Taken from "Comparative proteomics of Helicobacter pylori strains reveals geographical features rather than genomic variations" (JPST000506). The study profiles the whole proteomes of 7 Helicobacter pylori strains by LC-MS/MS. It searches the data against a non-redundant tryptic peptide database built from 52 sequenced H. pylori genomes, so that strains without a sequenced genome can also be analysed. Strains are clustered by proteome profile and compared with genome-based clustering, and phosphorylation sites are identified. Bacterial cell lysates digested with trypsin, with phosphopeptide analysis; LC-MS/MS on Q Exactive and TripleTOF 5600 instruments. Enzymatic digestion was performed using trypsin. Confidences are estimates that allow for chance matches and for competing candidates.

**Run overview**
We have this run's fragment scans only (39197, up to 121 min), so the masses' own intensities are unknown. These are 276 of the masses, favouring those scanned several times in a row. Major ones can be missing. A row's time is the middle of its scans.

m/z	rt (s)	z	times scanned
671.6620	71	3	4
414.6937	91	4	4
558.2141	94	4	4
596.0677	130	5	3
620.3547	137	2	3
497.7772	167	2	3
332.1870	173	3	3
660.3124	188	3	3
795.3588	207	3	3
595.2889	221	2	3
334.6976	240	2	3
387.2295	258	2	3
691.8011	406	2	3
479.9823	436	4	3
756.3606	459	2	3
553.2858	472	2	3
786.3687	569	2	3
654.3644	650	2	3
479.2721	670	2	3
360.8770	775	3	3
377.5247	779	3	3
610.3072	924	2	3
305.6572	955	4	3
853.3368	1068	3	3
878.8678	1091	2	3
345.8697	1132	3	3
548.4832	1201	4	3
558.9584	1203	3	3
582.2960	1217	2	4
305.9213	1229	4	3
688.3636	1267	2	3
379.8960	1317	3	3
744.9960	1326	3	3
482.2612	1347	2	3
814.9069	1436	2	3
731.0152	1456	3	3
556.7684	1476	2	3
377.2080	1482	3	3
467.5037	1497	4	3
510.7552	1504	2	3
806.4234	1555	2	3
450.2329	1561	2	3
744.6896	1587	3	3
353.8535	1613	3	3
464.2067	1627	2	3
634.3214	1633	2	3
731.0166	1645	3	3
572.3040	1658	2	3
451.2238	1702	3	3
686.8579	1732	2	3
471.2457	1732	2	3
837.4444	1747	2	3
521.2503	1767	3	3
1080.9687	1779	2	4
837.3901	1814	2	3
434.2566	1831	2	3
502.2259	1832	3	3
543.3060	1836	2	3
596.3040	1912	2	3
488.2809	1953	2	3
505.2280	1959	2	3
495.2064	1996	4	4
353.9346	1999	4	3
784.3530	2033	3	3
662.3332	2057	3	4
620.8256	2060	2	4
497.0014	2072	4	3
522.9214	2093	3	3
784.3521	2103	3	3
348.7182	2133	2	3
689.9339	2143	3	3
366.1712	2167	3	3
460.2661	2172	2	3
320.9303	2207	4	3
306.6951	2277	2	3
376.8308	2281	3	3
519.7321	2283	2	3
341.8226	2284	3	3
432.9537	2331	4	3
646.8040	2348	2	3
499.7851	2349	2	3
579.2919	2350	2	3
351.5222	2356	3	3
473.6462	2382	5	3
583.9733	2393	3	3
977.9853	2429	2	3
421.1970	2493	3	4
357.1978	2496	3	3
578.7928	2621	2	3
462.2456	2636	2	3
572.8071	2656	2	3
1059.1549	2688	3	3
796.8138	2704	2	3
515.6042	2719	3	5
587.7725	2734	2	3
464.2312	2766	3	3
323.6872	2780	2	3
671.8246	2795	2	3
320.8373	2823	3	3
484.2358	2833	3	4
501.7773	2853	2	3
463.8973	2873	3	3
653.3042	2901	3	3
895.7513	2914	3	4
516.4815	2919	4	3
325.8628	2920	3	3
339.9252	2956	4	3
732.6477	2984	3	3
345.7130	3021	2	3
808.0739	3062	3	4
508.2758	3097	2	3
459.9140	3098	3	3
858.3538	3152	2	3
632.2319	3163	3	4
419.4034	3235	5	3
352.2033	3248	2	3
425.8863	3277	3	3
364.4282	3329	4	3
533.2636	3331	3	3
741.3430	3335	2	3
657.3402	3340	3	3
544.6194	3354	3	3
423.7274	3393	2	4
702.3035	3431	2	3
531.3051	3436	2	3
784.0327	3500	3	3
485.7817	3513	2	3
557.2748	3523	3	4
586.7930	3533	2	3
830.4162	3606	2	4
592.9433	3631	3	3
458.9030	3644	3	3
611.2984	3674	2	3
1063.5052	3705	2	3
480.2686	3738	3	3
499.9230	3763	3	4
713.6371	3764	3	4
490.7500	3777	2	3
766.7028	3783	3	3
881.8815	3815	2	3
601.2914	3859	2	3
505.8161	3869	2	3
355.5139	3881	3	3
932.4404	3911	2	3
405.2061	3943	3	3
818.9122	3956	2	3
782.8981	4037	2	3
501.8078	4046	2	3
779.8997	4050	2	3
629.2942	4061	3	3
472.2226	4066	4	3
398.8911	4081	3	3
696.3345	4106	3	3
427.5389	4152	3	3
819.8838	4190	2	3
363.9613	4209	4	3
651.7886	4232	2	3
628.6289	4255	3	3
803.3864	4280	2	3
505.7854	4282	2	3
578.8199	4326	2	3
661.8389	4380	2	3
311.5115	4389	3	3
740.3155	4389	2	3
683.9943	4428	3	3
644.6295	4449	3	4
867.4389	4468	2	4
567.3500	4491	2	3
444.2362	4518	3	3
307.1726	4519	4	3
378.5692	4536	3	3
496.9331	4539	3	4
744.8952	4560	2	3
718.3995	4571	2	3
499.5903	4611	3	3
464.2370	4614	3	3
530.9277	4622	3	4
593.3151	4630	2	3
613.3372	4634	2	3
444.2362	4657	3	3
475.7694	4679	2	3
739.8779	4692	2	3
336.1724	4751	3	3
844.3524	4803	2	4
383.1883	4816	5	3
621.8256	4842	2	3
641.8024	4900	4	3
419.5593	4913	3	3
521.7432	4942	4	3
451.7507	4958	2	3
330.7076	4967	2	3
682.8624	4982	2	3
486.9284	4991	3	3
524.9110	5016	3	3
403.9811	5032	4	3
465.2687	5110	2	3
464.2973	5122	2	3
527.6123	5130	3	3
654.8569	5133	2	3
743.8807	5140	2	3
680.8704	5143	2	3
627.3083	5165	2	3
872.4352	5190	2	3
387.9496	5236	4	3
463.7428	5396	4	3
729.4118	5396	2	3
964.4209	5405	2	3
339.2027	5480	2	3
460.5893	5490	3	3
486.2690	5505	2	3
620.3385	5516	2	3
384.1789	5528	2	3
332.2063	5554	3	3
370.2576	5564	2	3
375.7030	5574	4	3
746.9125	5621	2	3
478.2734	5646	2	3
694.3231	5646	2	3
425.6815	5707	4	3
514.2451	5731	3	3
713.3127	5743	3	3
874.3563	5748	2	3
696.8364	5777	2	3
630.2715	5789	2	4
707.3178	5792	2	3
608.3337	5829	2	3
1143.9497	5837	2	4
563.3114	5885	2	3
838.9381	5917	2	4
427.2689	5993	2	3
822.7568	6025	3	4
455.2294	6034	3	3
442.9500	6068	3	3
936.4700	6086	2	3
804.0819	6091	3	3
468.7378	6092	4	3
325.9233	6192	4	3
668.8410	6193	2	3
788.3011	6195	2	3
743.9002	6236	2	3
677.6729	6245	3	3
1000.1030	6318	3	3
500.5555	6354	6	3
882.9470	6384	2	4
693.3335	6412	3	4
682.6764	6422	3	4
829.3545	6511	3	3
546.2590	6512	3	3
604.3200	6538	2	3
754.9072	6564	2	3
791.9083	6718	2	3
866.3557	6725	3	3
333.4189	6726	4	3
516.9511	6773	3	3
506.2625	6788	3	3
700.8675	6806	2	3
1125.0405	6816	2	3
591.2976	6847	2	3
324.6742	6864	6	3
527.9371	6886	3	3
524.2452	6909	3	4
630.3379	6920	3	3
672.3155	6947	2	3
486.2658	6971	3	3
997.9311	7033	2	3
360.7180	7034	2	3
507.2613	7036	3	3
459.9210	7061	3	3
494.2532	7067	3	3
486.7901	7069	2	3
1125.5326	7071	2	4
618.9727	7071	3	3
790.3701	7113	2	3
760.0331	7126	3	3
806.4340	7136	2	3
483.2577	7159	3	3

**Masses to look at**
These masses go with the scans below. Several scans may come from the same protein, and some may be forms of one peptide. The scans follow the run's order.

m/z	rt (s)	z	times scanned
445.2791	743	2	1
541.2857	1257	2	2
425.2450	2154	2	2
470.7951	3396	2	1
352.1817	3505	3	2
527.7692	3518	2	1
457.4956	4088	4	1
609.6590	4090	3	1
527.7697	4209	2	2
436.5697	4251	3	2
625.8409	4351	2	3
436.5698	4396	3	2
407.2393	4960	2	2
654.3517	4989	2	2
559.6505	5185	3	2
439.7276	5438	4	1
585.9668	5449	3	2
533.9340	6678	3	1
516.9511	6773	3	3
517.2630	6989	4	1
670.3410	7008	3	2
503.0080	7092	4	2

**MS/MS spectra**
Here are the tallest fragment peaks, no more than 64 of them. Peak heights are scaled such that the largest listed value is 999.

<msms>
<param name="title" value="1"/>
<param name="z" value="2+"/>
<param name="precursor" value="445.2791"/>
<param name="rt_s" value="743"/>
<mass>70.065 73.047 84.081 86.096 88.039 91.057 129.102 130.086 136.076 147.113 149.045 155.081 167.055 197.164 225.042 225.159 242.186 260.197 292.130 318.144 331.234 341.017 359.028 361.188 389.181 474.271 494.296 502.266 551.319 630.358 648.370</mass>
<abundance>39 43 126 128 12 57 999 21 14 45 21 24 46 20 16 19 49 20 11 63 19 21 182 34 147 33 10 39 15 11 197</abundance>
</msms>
Matched peaks:
* 147.113 = y1 +K
* 260.197 = y2 +I
* 331.234 = y3 +A
* 494.296 = y4 +Y
* 551.319 = y5 +G
* 648.370 = y6 +P
* 242.186 = b2 +LK
* 630.358 = b6
* 129.102 = y1-H2O
* 130.086 = y1-NH3
* 225.159 = b2-NH3
* 292.130 = internal GYA
* 318.144 = internal PGY
* 389.181 = internal PGYA
* 502.266 = internal PGYAI
* 70.065 = imm. P
* 84.081 = imm. K-NH3
* 86.096 = imm. L/I
* 136.076 = imm. Y
Assignment: LKPGYAIK
Confidence in the match: very strong, 99%
From: Small ribosomal subunit protein bS1 (rpsA, P56008)

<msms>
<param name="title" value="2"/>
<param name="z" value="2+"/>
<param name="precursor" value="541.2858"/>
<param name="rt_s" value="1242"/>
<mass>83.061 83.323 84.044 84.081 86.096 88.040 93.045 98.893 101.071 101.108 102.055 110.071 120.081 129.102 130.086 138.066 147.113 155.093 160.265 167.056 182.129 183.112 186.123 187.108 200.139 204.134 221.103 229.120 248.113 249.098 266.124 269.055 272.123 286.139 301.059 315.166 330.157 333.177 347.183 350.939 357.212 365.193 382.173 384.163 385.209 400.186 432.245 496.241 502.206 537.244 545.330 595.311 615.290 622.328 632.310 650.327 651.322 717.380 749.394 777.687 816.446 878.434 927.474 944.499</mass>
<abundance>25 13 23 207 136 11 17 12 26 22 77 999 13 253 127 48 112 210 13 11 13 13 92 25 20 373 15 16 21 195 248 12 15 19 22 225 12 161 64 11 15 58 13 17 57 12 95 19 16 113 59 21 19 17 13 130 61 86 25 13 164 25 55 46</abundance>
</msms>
Matched peaks:
* 147.113 = y1 +K
* 204.134 = y2 +G
* 333.177 = y3 +E
* 432.245 = y4 +V
* 545.330 = y5 +I
* 717.380 = y7 +GD
* 816.446 = y8 +V
* 944.499 = y9 +Q
* 266.124 = b2 +HQ
* 365.193 = b3 +V
* 537.244 = b5 +GD
* 650.327 = b6 +I
* 749.394 = b7 +V
* 878.434 = b8 +E
* 129.102 = y1-H2O
* 130.086 = y1-NH3
* 186.123 = y2-H2O
* 187.108 = y2-NH3
* 315.166 = y3-H2O
* 927.474 = y9-NH3
* 248.113 = b2-H2O
* 249.098 = b2-NH3
* 347.183 = b3-H2O
* 632.310 = b6-H2O
* 622.328 = a6
* 229.120 = internal DI
* 272.123 = internal VGD
* 286.139 = internal GDI
* 385.209 = internal VGDI
* 400.186 = internal QVGD
* 84.044 = imm. E-H2O
* 84.081 = imm. K-NH3
* 86.096 = imm. L/I
* 88.040 = imm. D
* 101.071 = imm. Q
* 101.108 = imm. K
* 102.055 = imm. E
* 110.071 = imm. H
Assignment: HQVGDIVEGK
Confidence in the match: very strong, 99%
From: a variant or close relative of Small ribosomal subunit protein bS1 (rpsA, P56008)

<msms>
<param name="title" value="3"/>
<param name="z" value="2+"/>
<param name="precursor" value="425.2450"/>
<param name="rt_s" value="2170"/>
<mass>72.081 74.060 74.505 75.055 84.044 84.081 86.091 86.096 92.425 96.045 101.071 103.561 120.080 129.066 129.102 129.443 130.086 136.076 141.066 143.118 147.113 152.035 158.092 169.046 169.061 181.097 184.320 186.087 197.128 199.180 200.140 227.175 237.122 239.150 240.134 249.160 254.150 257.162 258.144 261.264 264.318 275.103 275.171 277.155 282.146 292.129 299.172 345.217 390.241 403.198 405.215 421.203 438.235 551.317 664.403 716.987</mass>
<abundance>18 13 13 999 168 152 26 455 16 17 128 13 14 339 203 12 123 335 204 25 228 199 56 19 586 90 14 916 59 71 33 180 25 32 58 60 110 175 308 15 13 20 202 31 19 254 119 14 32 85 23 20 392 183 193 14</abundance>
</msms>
Matched peaks:
* 147.113 = y1 +K
* 275.171 = y2 +Q
* 438.235 = y3 +Y
* 551.317 = y4 +L
* 664.403 = y5 +L
* 186.087 = b2 +GQ
* 299.172 = b3 +L
* 129.102 = y1-H2O
* 130.086 = y1-NH3
* 257.162 = y2-H2O
* 258.144 = y2-NH3
* 169.061 = b2-NH3
* 282.146 = b3-NH3
* 158.092 = a2
* 199.180 = internal LL-CO
* 227.175 = internal LL
* 249.160 = internal LY-CO
* 277.155 = internal LY
* 292.129 = internal YQ
* 390.241 = internal LLY
* 405.215 = internal LYQ
* 84.044 = imm. Q-NH3
* 84.081 = imm. K-NH3
* 86.096 = imm. L/I
* 101.071 = imm. Q
* 136.076 = imm. Y
Assignment: GQLLYQK
Confidence in the match: strong, 90%
From: Small ribosomal subunit protein bS1 (rpsA, P56008)

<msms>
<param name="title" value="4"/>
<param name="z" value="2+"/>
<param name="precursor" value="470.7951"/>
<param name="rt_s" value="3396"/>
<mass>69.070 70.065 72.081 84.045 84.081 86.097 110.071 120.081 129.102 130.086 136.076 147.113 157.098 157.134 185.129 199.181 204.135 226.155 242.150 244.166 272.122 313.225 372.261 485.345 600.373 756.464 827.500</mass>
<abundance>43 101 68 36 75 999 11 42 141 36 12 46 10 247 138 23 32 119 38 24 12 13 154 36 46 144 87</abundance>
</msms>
Matched peaks:
* 147.113 = y1 +K
* 372.261 = y3 +PK
* 485.345 = y4 +L
* 600.373 = y5 +D
* 756.464 = y7 +GV
* 827.500 = y8 +A
* 185.129 = b2 +IA
* 242.150 = b3 +G
* 129.102 = y1-H2O
* 130.086 = y1-NH3
* 157.134 = a2
* 157.098 = internal GV
* 226.155 = internal PK
* 272.122 = internal GVD
* 70.065 = imm. P
* 72.081 = imm. V
* 84.081 = imm. K-NH3
* 86.097 = imm. L/I
Assignment: IAGVDLPKK
Confidence in the match: very strong, 98%
From: Small ribosomal subunit protein uS13 (rpsM, P56020)

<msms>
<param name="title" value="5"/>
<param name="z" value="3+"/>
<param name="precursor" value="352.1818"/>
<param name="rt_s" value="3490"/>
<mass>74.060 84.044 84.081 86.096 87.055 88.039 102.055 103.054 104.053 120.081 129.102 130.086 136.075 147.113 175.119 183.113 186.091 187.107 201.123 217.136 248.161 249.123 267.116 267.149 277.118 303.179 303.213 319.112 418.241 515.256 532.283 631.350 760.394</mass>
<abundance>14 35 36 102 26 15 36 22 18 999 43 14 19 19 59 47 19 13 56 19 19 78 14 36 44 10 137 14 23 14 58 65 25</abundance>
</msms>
Matched peaks:
* 175.119 = y1 +R
* 303.213 = y2 +K
* 418.241 = y3 +D
* 532.283 = y4 +N
* 631.350 = y5 +V
* 760.394 = y6 +E
* 515.256 = y4-NH3
* 267.149 = a2
* 249.123 = internal FE-CO
* 277.118 = internal FE
* 84.044 = imm. E-H2O
* 84.081 = imm. K-NH3
* 87.055 = imm. N
* 88.039 = imm. D
* 102.055 = imm. E
* 120.081 = imm. F
Assignment: FFEVNDKR
Confidence in the match: very strong, 99%
From: Small ribosomal subunit protein bS1 (rpsA, P56008)

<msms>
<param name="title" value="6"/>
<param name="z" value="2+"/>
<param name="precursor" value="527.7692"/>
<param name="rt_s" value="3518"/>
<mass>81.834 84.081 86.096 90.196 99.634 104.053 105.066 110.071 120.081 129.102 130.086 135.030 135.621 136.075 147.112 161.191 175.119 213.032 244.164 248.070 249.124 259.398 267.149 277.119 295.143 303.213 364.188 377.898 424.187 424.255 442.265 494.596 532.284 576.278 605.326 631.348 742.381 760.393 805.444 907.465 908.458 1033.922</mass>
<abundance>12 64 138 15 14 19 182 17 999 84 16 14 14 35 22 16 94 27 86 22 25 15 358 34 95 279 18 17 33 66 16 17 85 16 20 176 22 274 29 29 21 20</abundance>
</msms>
The same neutral mass as scan 5, in a different charge state and at about the same time. The peaks in common include scan 5's y1, y2, y4, y5 and y6.
Matched peaks:
* 175.119 = y1 +R
* 303.213 = y2 +K
* 532.284 = y4 +ND
* 631.348 = y5 +V
* 760.393 = y6 +E
* 907.465 = y7 +F
* 295.143 = b2 +FF
* 424.187 = b3 +E
* 742.381 = y6-H2O
* 267.149 = a2
* 249.124 = internal FE-CO
* 277.119 = internal FE
* 84.081 = imm. K-NH3
* 120.081 = imm. F
Assignment: FFEVNDKR
Confidence in the match: very strong, 99%
From: Small ribosomal subunit protein bS1 (rpsA, P56008)

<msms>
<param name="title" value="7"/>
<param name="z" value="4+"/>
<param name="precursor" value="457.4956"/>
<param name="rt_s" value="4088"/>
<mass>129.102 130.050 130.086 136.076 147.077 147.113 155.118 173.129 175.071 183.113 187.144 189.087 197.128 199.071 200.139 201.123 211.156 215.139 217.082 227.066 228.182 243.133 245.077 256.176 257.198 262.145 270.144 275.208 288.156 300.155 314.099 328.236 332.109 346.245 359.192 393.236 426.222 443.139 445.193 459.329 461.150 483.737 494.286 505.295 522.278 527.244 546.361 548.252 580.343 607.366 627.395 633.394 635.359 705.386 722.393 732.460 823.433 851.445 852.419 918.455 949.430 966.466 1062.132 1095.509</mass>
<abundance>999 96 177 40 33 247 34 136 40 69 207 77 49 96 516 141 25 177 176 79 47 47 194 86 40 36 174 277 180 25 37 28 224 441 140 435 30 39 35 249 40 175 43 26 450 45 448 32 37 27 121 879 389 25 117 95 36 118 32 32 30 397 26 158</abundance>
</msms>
Matched peaks:
* 147.113 = y1 +K
* 275.208 = y2 +K
* 346.245 = y3 +A
* 459.329 = y4 +I
* 546.361 = y5 +S
* 633.394 = y6 +S
* 732.460 = y7 +V
* 256.176 = b2 +RV
* 393.236 = b3 +H
* 522.278 = b4 +E
* 635.359 = b5 +L
* 722.393 = b6 +S
* 851.445 = b7 +E
* 426.222 = b7²⁺
* 966.466 = b8 +D
* 483.737 = b8²⁺
* 1095.509 = b9 +E
* 548.252 = b9²⁺
* 129.102 = y1-H2O
* 130.086 = y1-NH3
* 257.198 = y2-H2O
* 328.236 = y3-H2O
* 949.430 = b8-NH3
* 228.182 = a2
* 494.286 = a4
* 607.366 = a5
* 147.077 = internal SS-CO
* 173.129 = internal LS-CO
* 175.071 = internal SS
* 183.113 = internal LS-H2O
* 189.087 = internal SE-CO
* 199.071 = internal SE-H2O
* 200.139 = internal AK
* 201.123 = internal LS
* 215.139 = internal EL-CO
* 217.082 = internal SE
* 227.066 = internal ED-H2O
* 243.133 = internal EL
* 245.077 = internal ED
* 270.144 = internal SSI-H2O
* 288.156 = internal SSI
* 314.099 = internal SED-H2O
* 332.109 = internal SED
* 359.192 = internal SSIA
* 445.193 = internal LSED
* 461.150 = internal SEDE
Assignment: RVHELSEDEVSSIAKK
Confidence in the match: very strong, 99%
From: Small ribosomal subunit protein uS13 (rpsM, P56020)

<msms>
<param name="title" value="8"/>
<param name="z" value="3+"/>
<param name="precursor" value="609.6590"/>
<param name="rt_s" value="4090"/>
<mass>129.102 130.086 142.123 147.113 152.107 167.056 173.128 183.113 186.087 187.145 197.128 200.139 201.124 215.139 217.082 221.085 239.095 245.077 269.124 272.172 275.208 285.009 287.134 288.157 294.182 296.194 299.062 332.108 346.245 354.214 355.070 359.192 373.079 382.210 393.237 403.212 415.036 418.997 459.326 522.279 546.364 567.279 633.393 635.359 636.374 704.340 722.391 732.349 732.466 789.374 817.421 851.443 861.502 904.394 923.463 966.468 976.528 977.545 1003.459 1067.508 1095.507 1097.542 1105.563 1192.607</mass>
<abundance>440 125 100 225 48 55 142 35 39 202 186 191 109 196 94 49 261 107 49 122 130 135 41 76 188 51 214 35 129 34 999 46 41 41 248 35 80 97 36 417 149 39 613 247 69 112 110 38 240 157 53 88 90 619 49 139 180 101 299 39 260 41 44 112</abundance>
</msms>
The same neutral mass as scan 7, in a different charge state and at about the same time. Recurring here: that scan's b9, y1, y2, y3, y4, y5, y6 and y7.
Matched peaks:
* 147.113 = y1 +K
* 275.208 = y2 +K
* 346.245 = y3 +A
* 459.326 = y4 +I
* 546.364 = y5 +S
* 633.393 = y6 +S
* 732.466 = y7 +V
* 861.502 = y8 +E
* 976.528 = y9 +D
* 1105.563 = y10 +E
* 1192.607 = y11 +S
* 393.237 = b3 +RVH
* 522.279 = b4 +E
* 635.359 = b5 +L
* 722.391 = b6 +S
* 851.443 = b7 +E
* 966.468 = b8 +D
* 1095.507 = b9 +E
* 129.102 = y1-H2O
* 130.086 = y1-NH3
* 732.349 = b13-H2O²⁺
* 1067.508 = a9
* 288.157 = internal SSI
* 332.108 = internal SED
* 359.192 = internal SSIA
Assignment: RVHELSEDEVSSIAKK
Confidence in the match: very strong, 99%
From: Small ribosomal subunit protein uS13 (rpsM, P56020)

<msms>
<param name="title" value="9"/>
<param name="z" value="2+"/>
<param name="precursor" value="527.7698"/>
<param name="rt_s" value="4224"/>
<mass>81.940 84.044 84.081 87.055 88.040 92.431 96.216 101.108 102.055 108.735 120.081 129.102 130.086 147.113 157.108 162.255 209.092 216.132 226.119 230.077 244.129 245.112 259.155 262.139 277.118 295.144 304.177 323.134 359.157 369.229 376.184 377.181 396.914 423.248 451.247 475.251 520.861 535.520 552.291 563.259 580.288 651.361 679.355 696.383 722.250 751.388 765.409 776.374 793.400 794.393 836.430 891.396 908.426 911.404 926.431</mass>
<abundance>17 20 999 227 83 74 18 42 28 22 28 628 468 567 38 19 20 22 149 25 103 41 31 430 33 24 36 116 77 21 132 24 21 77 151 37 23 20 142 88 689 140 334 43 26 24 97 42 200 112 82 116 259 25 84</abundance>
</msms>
Matched peaks:
* 147.113 = y1 +K
* 262.139 = y2 +D
* 376.184 = y3 +N
* 475.251 = y4 +V
* 304.177 = b2 +RF
* 451.247 = b3 +F
* 580.288 = b4 +E
* 679.355 = b5 +V
* 793.400 = b6 +N
* 908.426 = b7 +D
* 129.102 = y1-H2O
* 130.086 = y1-NH3
* 244.129 = y2-H2O
* 245.112 = y2-NH3
* 359.157 = y3-NH3
* 563.259 = b4-NH3
* 776.374 = b6-NH3
* 891.396 = b7-NH3
* 423.248 = a3
* 552.291 = a4
* 651.361 = a5
* 765.409 = a6
* 230.077 = internal ND
* 277.118 = internal FE
* 295.144 = internal FF
* 84.044 = imm. E-H2O
* 84.081 = imm. K-NH3
* 87.055 = imm. N
* 88.040 = imm. D
* 101.108 = imm. K
* 102.055 = imm. E
* 120.081 = imm. F
Assignment: RFFEVNDK
Confidence in the match: very strong, 99%
From: Small ribosomal subunit protein bS1 (rpsA, P56008)

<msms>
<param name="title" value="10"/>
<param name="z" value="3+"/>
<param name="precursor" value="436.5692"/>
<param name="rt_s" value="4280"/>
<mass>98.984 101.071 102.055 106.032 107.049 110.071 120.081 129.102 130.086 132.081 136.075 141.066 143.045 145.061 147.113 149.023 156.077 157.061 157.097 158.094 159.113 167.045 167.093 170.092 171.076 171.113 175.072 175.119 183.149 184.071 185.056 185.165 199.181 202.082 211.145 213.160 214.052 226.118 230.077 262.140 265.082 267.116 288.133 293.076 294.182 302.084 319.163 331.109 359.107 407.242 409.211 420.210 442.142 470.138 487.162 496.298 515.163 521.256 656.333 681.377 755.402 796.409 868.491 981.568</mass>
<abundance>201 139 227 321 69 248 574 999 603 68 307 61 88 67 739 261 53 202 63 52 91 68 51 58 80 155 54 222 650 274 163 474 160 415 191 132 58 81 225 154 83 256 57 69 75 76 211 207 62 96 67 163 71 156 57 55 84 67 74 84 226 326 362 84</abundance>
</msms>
Matched peaks:
* 147.113 = y1 +K
* 167.093 = y2²⁺ +E(+57.02)
* 420.210 = y3 +S
* 656.333 = y5 +HV
* 755.402 = y6 +V
* 868.491 = y7 +I
* 981.568 = y8 +I
* 230.077 = b2 +ND
* 129.102 = y1-H2O
* 130.086 = y1-NH3
* 202.082 = a2
* 110.071 = imm. H
Assignment: NDPIIVHVSE(+57.02)K
Confidence in the match: moderate, 80%
Other contenders: NDPIIVH(+57.02)VSEK, very weak, 10%
The fragments leave the site open.
From: Small ribosomal subunit protein bS1 (rpsA, P56008)

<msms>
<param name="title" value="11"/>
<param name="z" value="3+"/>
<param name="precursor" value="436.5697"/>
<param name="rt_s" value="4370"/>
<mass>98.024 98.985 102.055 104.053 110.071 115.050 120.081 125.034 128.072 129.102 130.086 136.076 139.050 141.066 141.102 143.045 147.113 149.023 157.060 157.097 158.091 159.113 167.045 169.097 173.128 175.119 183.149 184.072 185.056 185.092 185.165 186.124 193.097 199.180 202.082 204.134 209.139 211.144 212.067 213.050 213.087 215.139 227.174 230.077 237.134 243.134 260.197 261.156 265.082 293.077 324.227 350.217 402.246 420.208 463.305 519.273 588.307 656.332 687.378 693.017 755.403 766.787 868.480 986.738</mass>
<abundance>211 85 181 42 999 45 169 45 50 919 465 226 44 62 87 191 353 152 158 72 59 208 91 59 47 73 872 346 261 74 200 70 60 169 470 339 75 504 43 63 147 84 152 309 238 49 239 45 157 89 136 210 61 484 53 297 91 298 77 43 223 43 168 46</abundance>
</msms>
Matched peaks:
* 147.113 = y1 +K
* 420.208 = y3 +SE(+57.02)
* 519.273 = y4 +V
* 656.332 = y5 +H
* 755.403 = y6 +V
* 868.480 = y7 +I
* 230.077 = b2 +ND
* 129.102 = y1-H2O
* 130.086 = y1-NH3
* 212.067 = b2-H2O
* 213.050 = b2-NH3
* 202.082 = a2
* 324.227 = internal PII
* 350.217 = internal IVH
* 463.305 = internal IIVH
* 110.071 = imm. H
Assignment: NDPIIVHVSE(+57.02)K
Confidence in the match: moderate, 70%
From: Small ribosomal subunit protein bS1 (rpsA, P56008), if the peptide is right

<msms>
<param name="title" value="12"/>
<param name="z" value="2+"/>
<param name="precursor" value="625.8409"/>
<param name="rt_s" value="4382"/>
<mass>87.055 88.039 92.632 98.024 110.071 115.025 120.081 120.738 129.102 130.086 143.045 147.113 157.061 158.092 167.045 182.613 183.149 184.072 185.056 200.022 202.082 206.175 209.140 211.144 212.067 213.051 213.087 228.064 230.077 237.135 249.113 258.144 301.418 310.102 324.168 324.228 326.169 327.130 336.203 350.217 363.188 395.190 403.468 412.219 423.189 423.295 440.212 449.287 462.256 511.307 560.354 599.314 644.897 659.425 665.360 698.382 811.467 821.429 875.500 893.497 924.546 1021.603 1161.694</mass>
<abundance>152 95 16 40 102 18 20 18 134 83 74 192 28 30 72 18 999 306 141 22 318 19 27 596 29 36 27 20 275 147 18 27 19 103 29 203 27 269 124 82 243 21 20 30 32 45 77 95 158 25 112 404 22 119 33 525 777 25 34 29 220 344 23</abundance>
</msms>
Matched peaks:
* 147.113 = y1 +K
* 363.188 = y3 +SE
* 462.256 = y4 +V
* 599.314 = y5 +H
* 698.382 = y6 +V
* 811.467 = y7 +I
* 924.546 = y8 +I
* 1021.603 = y9 +P
* 511.307 = y9²⁺
* 230.077 = b2 +ND
* 327.130 = b3 +P
* 440.212 = b4 +I
* 129.102 = y1-H2O
* 130.086 = y1-NH3
* 258.144 = y2-H2O
* 212.067 = b2-H2O
* 213.051 = b2-NH3
* 310.102 = b3-NH3
* 423.189 = b4-NH3
* 87.055 = a1
* 202.082 = a2
* 412.219 = a4
* 183.149 = internal PI-CO
* 209.140 = internal VH-CO
* 211.144 = internal PI
* 213.087 = internal DP
* 237.135 = internal VH
* 324.168 = internal HVS
* 324.228 = internal PII
* 326.169 = internal DPI
* 336.203 = internal VHV
* 350.217 = internal IVH
* 423.295 = internal PIIV
* 449.287 = internal IVHV
* 560.354 = internal PIIVH
* 659.425 = internal PIIVHV
* 88.039 = imm. D
* 110.071 = imm. H
Assignment: NDPIIVHVSEK
Confidence in the match: very strong, 99%
From: Small ribosomal subunit protein bS1 (rpsA, P56008)

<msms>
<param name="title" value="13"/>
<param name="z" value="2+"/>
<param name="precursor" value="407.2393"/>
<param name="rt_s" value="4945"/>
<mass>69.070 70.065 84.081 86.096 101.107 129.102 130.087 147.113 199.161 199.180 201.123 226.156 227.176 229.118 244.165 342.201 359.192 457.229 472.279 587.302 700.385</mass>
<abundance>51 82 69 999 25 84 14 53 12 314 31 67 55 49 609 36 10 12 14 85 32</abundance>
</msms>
Matched peaks:
* 147.113 = y1 +K
* 244.165 = y2 +P
* 359.192 = y3 +D
* 472.279 = y4 +I
* 587.302 = y5 +D
* 700.385 = y6 +I
* 227.176 = b2 +II
* 342.201 = b3 +D
* 129.102 = y1-H2O
* 130.087 = y1-NH3
* 226.156 = y2-H2O
* 199.180 = a2
* 201.123 = internal ID-CO
* 229.118 = internal ID
* 457.229 = internal IDID
* 70.065 = imm. P
* 84.081 = imm. K-NH3
* 86.096 = imm. L/I
* 101.107 = imm. K
Assignment: IIDIDPK
Confidence in the match: very strong, 99%
From: Small ribosomal subunit protein bS1 (rpsA, P56008)

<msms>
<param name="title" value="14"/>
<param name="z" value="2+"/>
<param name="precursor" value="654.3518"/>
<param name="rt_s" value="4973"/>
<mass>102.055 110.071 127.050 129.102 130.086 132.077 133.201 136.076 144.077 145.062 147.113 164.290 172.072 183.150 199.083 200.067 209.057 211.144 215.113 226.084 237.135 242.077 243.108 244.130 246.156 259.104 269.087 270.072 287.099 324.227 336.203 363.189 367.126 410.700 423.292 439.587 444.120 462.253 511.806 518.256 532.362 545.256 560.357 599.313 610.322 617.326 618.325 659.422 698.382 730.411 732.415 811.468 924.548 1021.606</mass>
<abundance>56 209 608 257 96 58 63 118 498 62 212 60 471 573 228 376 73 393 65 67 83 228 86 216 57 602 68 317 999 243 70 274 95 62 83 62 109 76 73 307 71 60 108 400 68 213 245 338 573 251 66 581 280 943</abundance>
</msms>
Against scan 12, this peptide measures about 57.02 Da heavier. Recurring here: that scan's y1, y3, y4, y5, y6, y7, y8 and y9. Moved by the same mass: scan 12's b2 to 287.099.
Matched peaks:
* 147.113 = y1 +K
* 363.189 = y3 +SE
* 462.253 = y4 +V
* 599.313 = y5 +H
* 698.382 = y6 +V
* 811.468 = y7 +I
* 924.548 = y8 +I
* 1021.606 = y9 +P
* 172.072 = b1 +(+57.02)-N
* 287.099 = b2 +D
* 610.322 = b5 +PII
* 129.102 = y1-H2O
* 130.086 = y1-NH3
* 269.087 = b2-H2O
* 270.072 = b2-NH3
* 367.126 = b3-NH3
* 144.077 = a1
* 259.104 = a2
* 183.150 = internal PI-CO
* 211.144 = internal PI
* 237.135 = internal VH
* 324.227 = internal PII
* 336.203 = internal VHV
* 560.357 = internal PIIVH
* 659.422 = internal PIIVHV
* 102.055 = imm. E
* 110.071 = imm. H
Assignment: (+57.02)-NDPIIVHVSEK
Confidence in the match: weak, 55%
Other contenders: ND(+57.02)PIIVHVSEK, very weak, 25%
The fragments leave the site open.
From: Small ribosomal subunit protein bS1 (rpsA, P56008), if the peptide is right

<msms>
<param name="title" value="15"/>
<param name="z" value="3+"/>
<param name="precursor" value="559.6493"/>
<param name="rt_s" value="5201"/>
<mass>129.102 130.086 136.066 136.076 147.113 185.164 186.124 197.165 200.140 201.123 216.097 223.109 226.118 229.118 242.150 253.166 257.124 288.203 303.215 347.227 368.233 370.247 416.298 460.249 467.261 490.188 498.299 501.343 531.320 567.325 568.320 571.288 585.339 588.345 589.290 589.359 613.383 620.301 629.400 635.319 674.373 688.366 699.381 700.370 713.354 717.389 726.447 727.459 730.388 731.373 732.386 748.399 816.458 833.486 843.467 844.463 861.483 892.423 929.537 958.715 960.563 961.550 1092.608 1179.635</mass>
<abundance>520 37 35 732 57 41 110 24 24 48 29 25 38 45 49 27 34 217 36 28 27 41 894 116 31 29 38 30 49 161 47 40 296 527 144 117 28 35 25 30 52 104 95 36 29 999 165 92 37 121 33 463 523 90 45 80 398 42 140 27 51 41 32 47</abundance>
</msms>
Matched peaks:
* 147.113 = y1 +K
* 303.215 = y2 +R
* 416.298 = y3 +L
* 531.320 = y4 +D
* 588.345 = y5 +G
* 717.389 = y6 +E
* 816.458 = y7 +V
* 929.537 = y8 +L
* 1092.608 = y9 +Y
* 1179.635 = y10 +S
* 370.247 = b3 +KIQ
* 498.299 = b4 +Q
* 585.339 = b5 +S
* 748.399 = b6 +Y
* 861.483 = b7 +L
* 960.563 = b8 +V
* 129.102 = y1-H2O
* 130.086 = y1-NH3
* 200.140 = y3-NH3²⁺
* 699.381 = y6-H2O
* 700.370 = y6-NH3
* 567.325 = b5-H2O
* 730.388 = b6-H2O
* 731.373 = b6-NH3
* 843.467 = b7-H2O
* 844.463 = b7-NH3
* 833.486 = a7
* 201.123 = internal VE-CO
* 216.097 = internal QS
* 229.118 = internal VE
* 242.150 = internal IQ
* 257.124 = internal QQ
* 136.076 = imm. Y
Assignment: KIQQSYLVEGDLRK
Confidence in the match: very strong, 99%
From: Small ribosomal subunit protein uS13 (rpsM, P56020)

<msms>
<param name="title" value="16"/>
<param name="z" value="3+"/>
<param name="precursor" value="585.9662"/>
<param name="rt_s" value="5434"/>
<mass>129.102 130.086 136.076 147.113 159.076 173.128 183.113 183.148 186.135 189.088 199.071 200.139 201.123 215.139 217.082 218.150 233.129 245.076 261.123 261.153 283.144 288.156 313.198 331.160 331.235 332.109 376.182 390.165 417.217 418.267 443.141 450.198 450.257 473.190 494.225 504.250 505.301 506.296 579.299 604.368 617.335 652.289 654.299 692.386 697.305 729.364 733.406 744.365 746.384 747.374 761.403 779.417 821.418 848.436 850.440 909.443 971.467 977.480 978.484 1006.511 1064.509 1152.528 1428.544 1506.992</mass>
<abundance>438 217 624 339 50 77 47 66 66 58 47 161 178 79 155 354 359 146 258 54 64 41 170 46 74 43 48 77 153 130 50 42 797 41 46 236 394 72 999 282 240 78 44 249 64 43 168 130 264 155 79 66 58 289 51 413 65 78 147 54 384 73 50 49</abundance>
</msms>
Matched peaks:
* 147.113 = y1 +K
* 218.150 = y2 +A
* 331.235 = y3 +I
* 418.267 = y4 +S
* 505.301 = y5 +S
* 604.368 = y6 +V
* 733.406 = y7 +E
* 848.436 = y8 +D
* 977.480 = y9 +E
* 1064.509 = y10 +S
* 313.198 = b2 +(+57.02)-RV
* 450.257 = b3 +H
* 579.299 = b4 +E
* 692.386 = b5 +L
* 779.417 = b6 +S
* 1152.528 = b9 +EDE
* 129.102 = y1-H2O
* 130.086 = y1-NH3
* 200.139 = y2-H2O
* 201.123 = y2-NH3
* 761.403 = b6-H2O
* 186.135 = a1
* 189.088 = internal SE-CO
* 199.071 = internal SE-H2O
* 217.082 = internal SE
* 245.076 = internal ED
* 288.156 = internal SSI
* 332.109 = internal SED
* 473.190 = internal EDEV
Assignment: (+57.02)-RVHELSEDEVSSIAK
Confidence in the match: moderate, 70%
From: Small ribosomal subunit protein uS13 (rpsM, P56020), if the peptide is right

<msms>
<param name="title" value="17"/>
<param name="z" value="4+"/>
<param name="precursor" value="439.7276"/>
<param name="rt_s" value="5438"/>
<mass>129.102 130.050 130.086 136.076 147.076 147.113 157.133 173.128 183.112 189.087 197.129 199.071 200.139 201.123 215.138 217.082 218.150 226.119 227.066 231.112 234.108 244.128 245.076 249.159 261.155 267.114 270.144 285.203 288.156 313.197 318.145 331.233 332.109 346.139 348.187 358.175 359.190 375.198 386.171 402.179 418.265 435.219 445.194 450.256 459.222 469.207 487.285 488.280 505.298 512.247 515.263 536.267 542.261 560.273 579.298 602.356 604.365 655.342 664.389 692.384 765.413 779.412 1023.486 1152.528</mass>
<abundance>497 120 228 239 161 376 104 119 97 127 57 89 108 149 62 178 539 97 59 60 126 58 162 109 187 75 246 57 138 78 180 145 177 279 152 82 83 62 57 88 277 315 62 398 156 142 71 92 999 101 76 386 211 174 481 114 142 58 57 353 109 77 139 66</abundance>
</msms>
Matched peaks:
* 147.113 = y1 +K
* 218.150 = y2 +A
* 331.233 = y3 +I
* 418.265 = y4 +S
* 505.298 = y5 +S
* 604.365 = y6 +V
* 313.197 = b2 +(+57.02)-RV
* 450.256 = b3 +H
* 579.298 = b4 +E
* 692.384 = b5 +L
* 779.412 = b6 +S
* 1023.486 = b8 +ED
* 512.247 = b8²⁺
* 1152.528 = b9 +E
* 129.102 = y1-H2O
* 130.086 = y1-NH3
* 200.139 = y2-H2O
* 201.123 = y2-NH3
* 487.285 = y5-H2O
* 285.203 = a2
* 664.389 = a5
* 435.219 = p-H2O⁴⁺
* 189.087 = internal SE-CO
* 199.071 = internal SE-H2O
* 217.082 = internal SE
* 227.066 = internal ED-H2O
* 245.076 = internal ED
* 270.144 = internal SSI-H2O
* 288.156 = internal SSI
* 332.109 = internal SED
* 359.190 = internal SSIA
* 445.194 = internal LSED
Assignment: (+57.02)-RVHELSEDEVSSIAK
Confidence in the match: moderate, 75%
From: Small ribosomal subunit protein uS13 (rpsM, P56020), if the peptide is right

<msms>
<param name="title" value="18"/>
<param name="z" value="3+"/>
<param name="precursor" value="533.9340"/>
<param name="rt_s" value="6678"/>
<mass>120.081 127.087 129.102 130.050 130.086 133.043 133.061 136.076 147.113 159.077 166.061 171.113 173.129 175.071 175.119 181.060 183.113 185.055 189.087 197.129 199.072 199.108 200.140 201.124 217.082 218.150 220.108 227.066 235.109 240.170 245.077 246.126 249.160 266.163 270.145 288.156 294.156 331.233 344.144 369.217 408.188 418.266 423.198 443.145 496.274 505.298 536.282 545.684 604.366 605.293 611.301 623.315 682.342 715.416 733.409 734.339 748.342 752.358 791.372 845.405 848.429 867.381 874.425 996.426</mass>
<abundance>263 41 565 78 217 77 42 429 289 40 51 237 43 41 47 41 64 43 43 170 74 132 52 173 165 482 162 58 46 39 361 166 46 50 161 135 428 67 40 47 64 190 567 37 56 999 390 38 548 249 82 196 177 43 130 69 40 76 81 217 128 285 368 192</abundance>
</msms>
Matched peaks:
* 147.113 = y1 +K
* 218.150 = y2 +A
* 331.233 = y3 +I
* 418.266 = y4 +S
* 505.298 = y5 +S
* 604.366 = y6 +V
* 733.409 = y7 +E
* 848.429 = y8 +D
* 294.156 = b2 +(+57.02)-VH
* 423.198 = b3 +E
* 536.282 = b4 +L
* 623.315 = b5 +S
* 752.358 = b6 +E
* 867.381 = b7 +D
* 996.426 = b8 +E
* 130.086 = y1-NH3
* 200.140 = y2-H2O
* 201.124 = y2-NH3
* 734.339 = b6-H2O
* 129.102 = a1
* 266.163 = a2
* 175.071 = internal SS
* 189.087 = internal SE-CO
* 199.072 = internal SE-H2O
* 217.082 = internal SE
* 227.066 = internal ED-H2O
* 245.077 = internal ED
* 270.145 = internal SSI-H2O
* 288.156 = internal SSI
* 344.144 = internal DEV
Assignment: (+57.02)-VHELSEDEVSSIAK
Confidence in the match: weak, 55%
Other contenders: VH(+57.02)ELSEDEVSSIAK, very weak, 20%
The fragments leave the site open.
From: Small ribosomal subunit protein uS13 (rpsM, P56020), if the peptide is right

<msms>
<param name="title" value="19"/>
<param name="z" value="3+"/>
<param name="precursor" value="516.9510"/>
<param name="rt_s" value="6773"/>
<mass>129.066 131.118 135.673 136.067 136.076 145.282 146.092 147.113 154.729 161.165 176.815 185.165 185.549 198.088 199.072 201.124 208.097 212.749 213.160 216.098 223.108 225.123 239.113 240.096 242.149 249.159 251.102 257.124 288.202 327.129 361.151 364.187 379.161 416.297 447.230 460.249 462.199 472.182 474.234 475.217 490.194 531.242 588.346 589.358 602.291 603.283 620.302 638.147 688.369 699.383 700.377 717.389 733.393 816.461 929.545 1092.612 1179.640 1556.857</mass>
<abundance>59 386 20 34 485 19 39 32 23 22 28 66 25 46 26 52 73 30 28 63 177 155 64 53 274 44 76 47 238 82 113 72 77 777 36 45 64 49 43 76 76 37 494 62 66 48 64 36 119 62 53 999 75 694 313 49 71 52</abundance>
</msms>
Against scan 15, the neutral mass is about 128.09 Da lighter. The peaks in common include that scan's y1, y3, y5, y6, y7, y8, y9 and y10. Shifted by that mass: that scan's b3 to 242.149 (b2 here), b6 to 620.302 (b5 here), b7 to 733.393 (b6 here).
Matched peaks:
* 147.113 = y1 +K
* 416.297 = y3 +LR
* 588.346 = y5 +GD
* 717.389 = y6 +E
* 816.461 = y7 +V
* 929.545 = y8 +L
* 1092.612 = y9 +Y
* 1179.640 = y10 +S
* 242.149 = b2 +IQ
* 620.302 = b5 +QSY
* 733.393 = b6 +L
* 699.383 = y6-H2O
* 225.123 = b2-NH3
* 602.291 = b5-H2O
* 603.283 = b5-NH3
* 185.165 = internal LV-CO
* 198.088 = internal QS-H2O
* 213.160 = internal LV
* 216.098 = internal QS
* 223.108 = internal SY-CO
* 251.102 = internal SY
* 257.124 = internal QQ
* 361.151 = internal QSY-H2O
* 364.187 = internal SYL
* 379.161 = internal QSY
* 136.076 = imm. Y
Assignment: IQQSYLVEGDLRK
Confidence in the match: very strong, 99%
From: Small ribosomal subunit protein uS13 (rpsM, P56020)

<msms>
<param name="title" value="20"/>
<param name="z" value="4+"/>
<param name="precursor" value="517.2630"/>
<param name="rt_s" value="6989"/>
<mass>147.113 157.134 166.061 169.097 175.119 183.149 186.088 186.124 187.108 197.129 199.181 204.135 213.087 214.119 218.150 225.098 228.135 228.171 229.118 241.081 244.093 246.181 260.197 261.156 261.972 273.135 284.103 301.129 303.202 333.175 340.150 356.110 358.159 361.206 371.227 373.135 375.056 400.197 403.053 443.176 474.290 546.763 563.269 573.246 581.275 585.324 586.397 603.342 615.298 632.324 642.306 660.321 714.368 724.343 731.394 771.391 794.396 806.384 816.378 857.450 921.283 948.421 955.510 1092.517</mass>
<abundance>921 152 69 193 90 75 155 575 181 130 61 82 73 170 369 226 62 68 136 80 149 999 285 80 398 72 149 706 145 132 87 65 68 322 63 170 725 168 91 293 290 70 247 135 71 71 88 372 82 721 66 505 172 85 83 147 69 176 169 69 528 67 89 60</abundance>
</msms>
Matched peaks:
* 147.113 = y1 +K
* 246.181 = y2 +V
* 361.206 = y3 +D
* 474.290 = y4 +I
* 603.342 = y5 +E
* 731.394 = y6 +Q
* 214.119 = b2 +NV
* 816.378 = b7
* 1092.517 = b9 +YL
* 546.763 = b9²⁺
* 228.171 = y2-H2O
* 585.324 = y5-H2O
* 714.368 = y6-NH3
* 771.391 = y7-NH3
* 581.275 = b10-H2O²⁺
* 186.124 = a2
* 340.150 = internal EID-H2O
* 358.159 = internal EID
Assignment: NVSHPSH(+57.02)YLSVGQEIDVK
Confidence in the match: very weak, 25%
Other contenders: (+57.02)-NVSHPSHYLSVGQEIDVK, very weak, 25%; NVSH(+57.02)PSHYLSVGQEIDVK, very weak, 25%
The fragments leave the site open.
From: a variant or close relative of Small ribosomal subunit protein bS1 (rpsA, P56008), if the peptide is right

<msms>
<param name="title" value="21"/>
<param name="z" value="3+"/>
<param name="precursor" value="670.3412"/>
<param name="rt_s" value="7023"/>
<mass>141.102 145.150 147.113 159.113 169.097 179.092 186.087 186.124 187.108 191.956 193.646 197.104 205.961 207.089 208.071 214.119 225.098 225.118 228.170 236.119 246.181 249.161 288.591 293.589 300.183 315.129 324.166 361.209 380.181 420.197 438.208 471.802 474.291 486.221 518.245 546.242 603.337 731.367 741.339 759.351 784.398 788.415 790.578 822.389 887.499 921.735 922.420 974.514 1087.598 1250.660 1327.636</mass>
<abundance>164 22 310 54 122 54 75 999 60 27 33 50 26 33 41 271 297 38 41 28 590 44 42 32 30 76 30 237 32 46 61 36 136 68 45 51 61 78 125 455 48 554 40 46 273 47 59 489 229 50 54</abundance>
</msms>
Matched peaks:
* 147.113 = y1 +K
* 246.181 = y2 +V
* 361.209 = y3 +D
* 474.291 = y4 +I
* 603.337 = y5 +E
* 788.415 = y7 +GQ
* 974.514 = y9 +SV
* 1087.598 = y10 +L
* 1250.660 = y11 +Y
* 214.119 = b2 +NV
* 438.208 = b4 +SH
* 759.351 = b7 +PSH
* 380.181 = b7²⁺
* 922.420 = b8 +Y
* 228.170 = y2-H2O
* 420.197 = b4-H2O
* 741.339 = b7-H2O
* 186.124 = a2
* 159.113 = internal VS-CO
* 169.097 = internal VS-H2O
* 186.087 = internal GQ
* 187.108 = internal VS
* 197.104 = internal SH-CO
* 207.089 = internal SH-H2O
* 225.098 = internal SH
* 315.129 = internal GQE
* 324.166 = internal VSH
* 486.221 = internal QEID
Assignment: NVSHPSHYLSVGQEIDVK
Confidence in the match: very strong, 99%
From: a variant or close relative of Small ribosomal subunit protein bS1 (rpsA, P56008)

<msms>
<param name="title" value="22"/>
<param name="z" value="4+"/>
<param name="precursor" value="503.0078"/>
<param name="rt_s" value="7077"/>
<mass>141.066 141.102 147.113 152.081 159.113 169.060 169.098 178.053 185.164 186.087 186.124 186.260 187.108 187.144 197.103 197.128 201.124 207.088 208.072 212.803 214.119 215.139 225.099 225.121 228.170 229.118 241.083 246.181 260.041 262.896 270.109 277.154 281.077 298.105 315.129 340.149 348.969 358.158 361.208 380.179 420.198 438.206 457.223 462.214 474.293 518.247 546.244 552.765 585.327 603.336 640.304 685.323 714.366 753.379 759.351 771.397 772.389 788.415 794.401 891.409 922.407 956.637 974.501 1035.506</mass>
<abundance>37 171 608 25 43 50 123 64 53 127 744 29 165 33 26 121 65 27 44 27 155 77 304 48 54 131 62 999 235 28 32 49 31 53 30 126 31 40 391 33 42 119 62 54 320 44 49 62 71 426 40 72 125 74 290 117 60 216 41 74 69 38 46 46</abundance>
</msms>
The same neutral mass as scan 21, at another charge. Recurring here: scan 21's b8, y1, y2, y3, y4, y5, y7 and y9.
Matched peaks:
* 147.113 = y1 +K
* 246.181 = y2 +V
* 361.208 = y3 +D
* 474.293 = y4 +I
* 603.336 = y5 +E
* 788.415 = y7 +GQ
* 974.501 = y9 +SV
* 214.119 = b2 +NV
* 438.206 = b4 +SH
* 759.351 = b7 +PSH
* 380.179 = b7²⁺
* 922.407 = b8 +Y
* 1035.506 = b9 +L
* 518.247 = b9²⁺
* 228.170 = y2-H2O
* 585.327 = y5-H2O
* 714.366 = y6-NH3
* 771.397 = y7-NH3
* 420.198 = b4-H2O
* 552.765 = b10-H2O²⁺
* 186.124 = a2
* 159.113 = internal VS-CO
* 169.098 = internal VS-H2O
* 186.087 = internal GQ
* 187.108 = internal VS
* 197.103 = internal SH-CO
* 201.124 = internal LS
* 207.088 = internal SH-H2O
* 225.099 = internal SH
* 229.118 = internal ID
* 277.154 = internal YL
* 315.129 = internal GQE
* 340.149 = internal EID-H2O
* 358.158 = internal EID
Assignment: NVSHPSHYLSVGQEIDVK
Confidence in the match: very strong, 99%
From: a variant or close relative of Small ribosomal subunit protein bS1 (rpsA, P56008)

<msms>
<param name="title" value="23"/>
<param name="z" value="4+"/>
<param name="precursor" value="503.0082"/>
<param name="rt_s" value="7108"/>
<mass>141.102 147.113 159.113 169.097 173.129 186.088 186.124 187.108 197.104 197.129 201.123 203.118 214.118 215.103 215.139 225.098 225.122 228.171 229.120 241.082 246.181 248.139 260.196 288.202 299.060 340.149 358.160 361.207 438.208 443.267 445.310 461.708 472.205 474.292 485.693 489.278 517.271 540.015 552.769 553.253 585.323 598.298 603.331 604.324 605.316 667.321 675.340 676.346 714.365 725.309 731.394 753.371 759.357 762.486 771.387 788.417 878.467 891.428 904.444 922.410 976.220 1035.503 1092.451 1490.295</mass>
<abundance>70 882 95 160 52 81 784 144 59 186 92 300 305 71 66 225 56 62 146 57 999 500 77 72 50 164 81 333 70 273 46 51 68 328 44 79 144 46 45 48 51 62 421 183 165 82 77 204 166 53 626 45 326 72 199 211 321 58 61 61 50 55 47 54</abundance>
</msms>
The same precursor as scan 22. Recurring here: that scan's b8, b9, y1, y2, y3, y4, y5 and y7.
Matched peaks:
* 147.113 = y1 +K
* 246.181 = y2 +V
* 361.207 = y3 +D
* 474.292 = y4 +I
* 603.331 = y5 +E
* 731.394 = y6 +Q
* 788.417 = y7 +G
* 214.118 = b2 +NV
* 438.208 = b4 +SH
* 759.357 = b7 +PSH
* 922.410 = b8 +Y
* 461.708 = b8²⁺
* 1035.503 = b9 +L
* 228.171 = y2-H2O
* 585.323 = y5-H2O
* 714.365 = y6-NH3
* 771.387 = y7-NH3
* 552.769 = b10-H2O²⁺
* 553.253 = b10-NH3²⁺
* 186.124 = a2
* 159.113 = internal VS-CO
* 169.097 = internal VS-H2O
* 173.129 = internal LS-CO
* 186.088 = internal GQ
* 187.108 = internal VS
* 197.104 = internal SH-CO
* 201.123 = internal LS
* 215.103 = internal DV
* 225.098 = internal SH
* 229.120 = internal ID
* 340.149 = internal EID-H2O
* 358.160 = internal EID
* 598.298 = internal PSHYL
Assignment: NVSHPSHYLSVGQEIDVK
Confidence in the match: very strong, 99%
From: a variant or close relative of Small ribosomal subunit protein bS1 (rpsA, P56008)

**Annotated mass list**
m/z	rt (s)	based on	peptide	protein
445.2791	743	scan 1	LKPGYAIK	rpsA
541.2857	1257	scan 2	HQVGDIVEGK	a variant or close relative of rpsA
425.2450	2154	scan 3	GQLLYQK	rpsA
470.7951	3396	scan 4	IAGVDLPKK	rpsM
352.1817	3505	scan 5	FFEVNDKR	rpsA
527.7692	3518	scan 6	FFEVNDKR	rpsA
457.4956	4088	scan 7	RVHELSEDEVSSIAKK	rpsM
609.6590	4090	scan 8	RVHELSEDEVSSIAKK	rpsM
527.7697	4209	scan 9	RFFEVNDK	rpsA
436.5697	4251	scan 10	NDPIIVHVSE(+57.02)K (site uncertain)	rpsA
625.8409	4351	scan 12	NDPIIVHVSEK	rpsA
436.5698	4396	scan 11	NDPIIVHVSE(+57.02)K (uncertain)	rpsA, if the peptide is right
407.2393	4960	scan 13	IIDIDPK	rpsA
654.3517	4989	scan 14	(+57.02)-NDPIIVHVSEK (uncertain)	rpsA, if the peptide is right
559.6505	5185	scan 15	KIQQSYLVEGDLRK	rpsM
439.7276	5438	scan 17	(+57.02)-RVHELSEDEVSSIAK (uncertain)	rpsM, if the peptide is right
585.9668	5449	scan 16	(+57.02)-RVHELSEDEVSSIAK (uncertain)	rpsM, if the peptide is right
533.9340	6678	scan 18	(+57.02)-VHELSEDEVSSIAK (uncertain)	rpsM, if the peptide is right
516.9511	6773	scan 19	IQQSYLVEGDLRK	rpsM
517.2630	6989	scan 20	NVSHPSH(+57.02)YLSVGQEIDVK (only a guess)	a variant or close relative of rpsA, if the peptide is right
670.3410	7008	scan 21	NVSHPSHYLSVGQEIDVK	a variant or close relative of rpsA
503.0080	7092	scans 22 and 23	NVSHPSHYLSVGQEIDVK	a variant or close relative of rpsA

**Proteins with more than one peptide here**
- Scans 1, 2, 3, 5, 6, 9, 10, 12, 13, 21, 22 and 23: 8 peptides of Small ribosomal subunit protein bS1 (rpsA, P56008) or of its close relatives. Scans 11, 14 and 20 may belong here too.
- Scans 4, 7, 8, 15 and 19: 4 peptides of Small ribosomal subunit protein uS13 (rpsM, P56020). These scans cover residues 4-12 and 44-72 of its 120 residues. Scans 16, 17 and 18 may belong here too.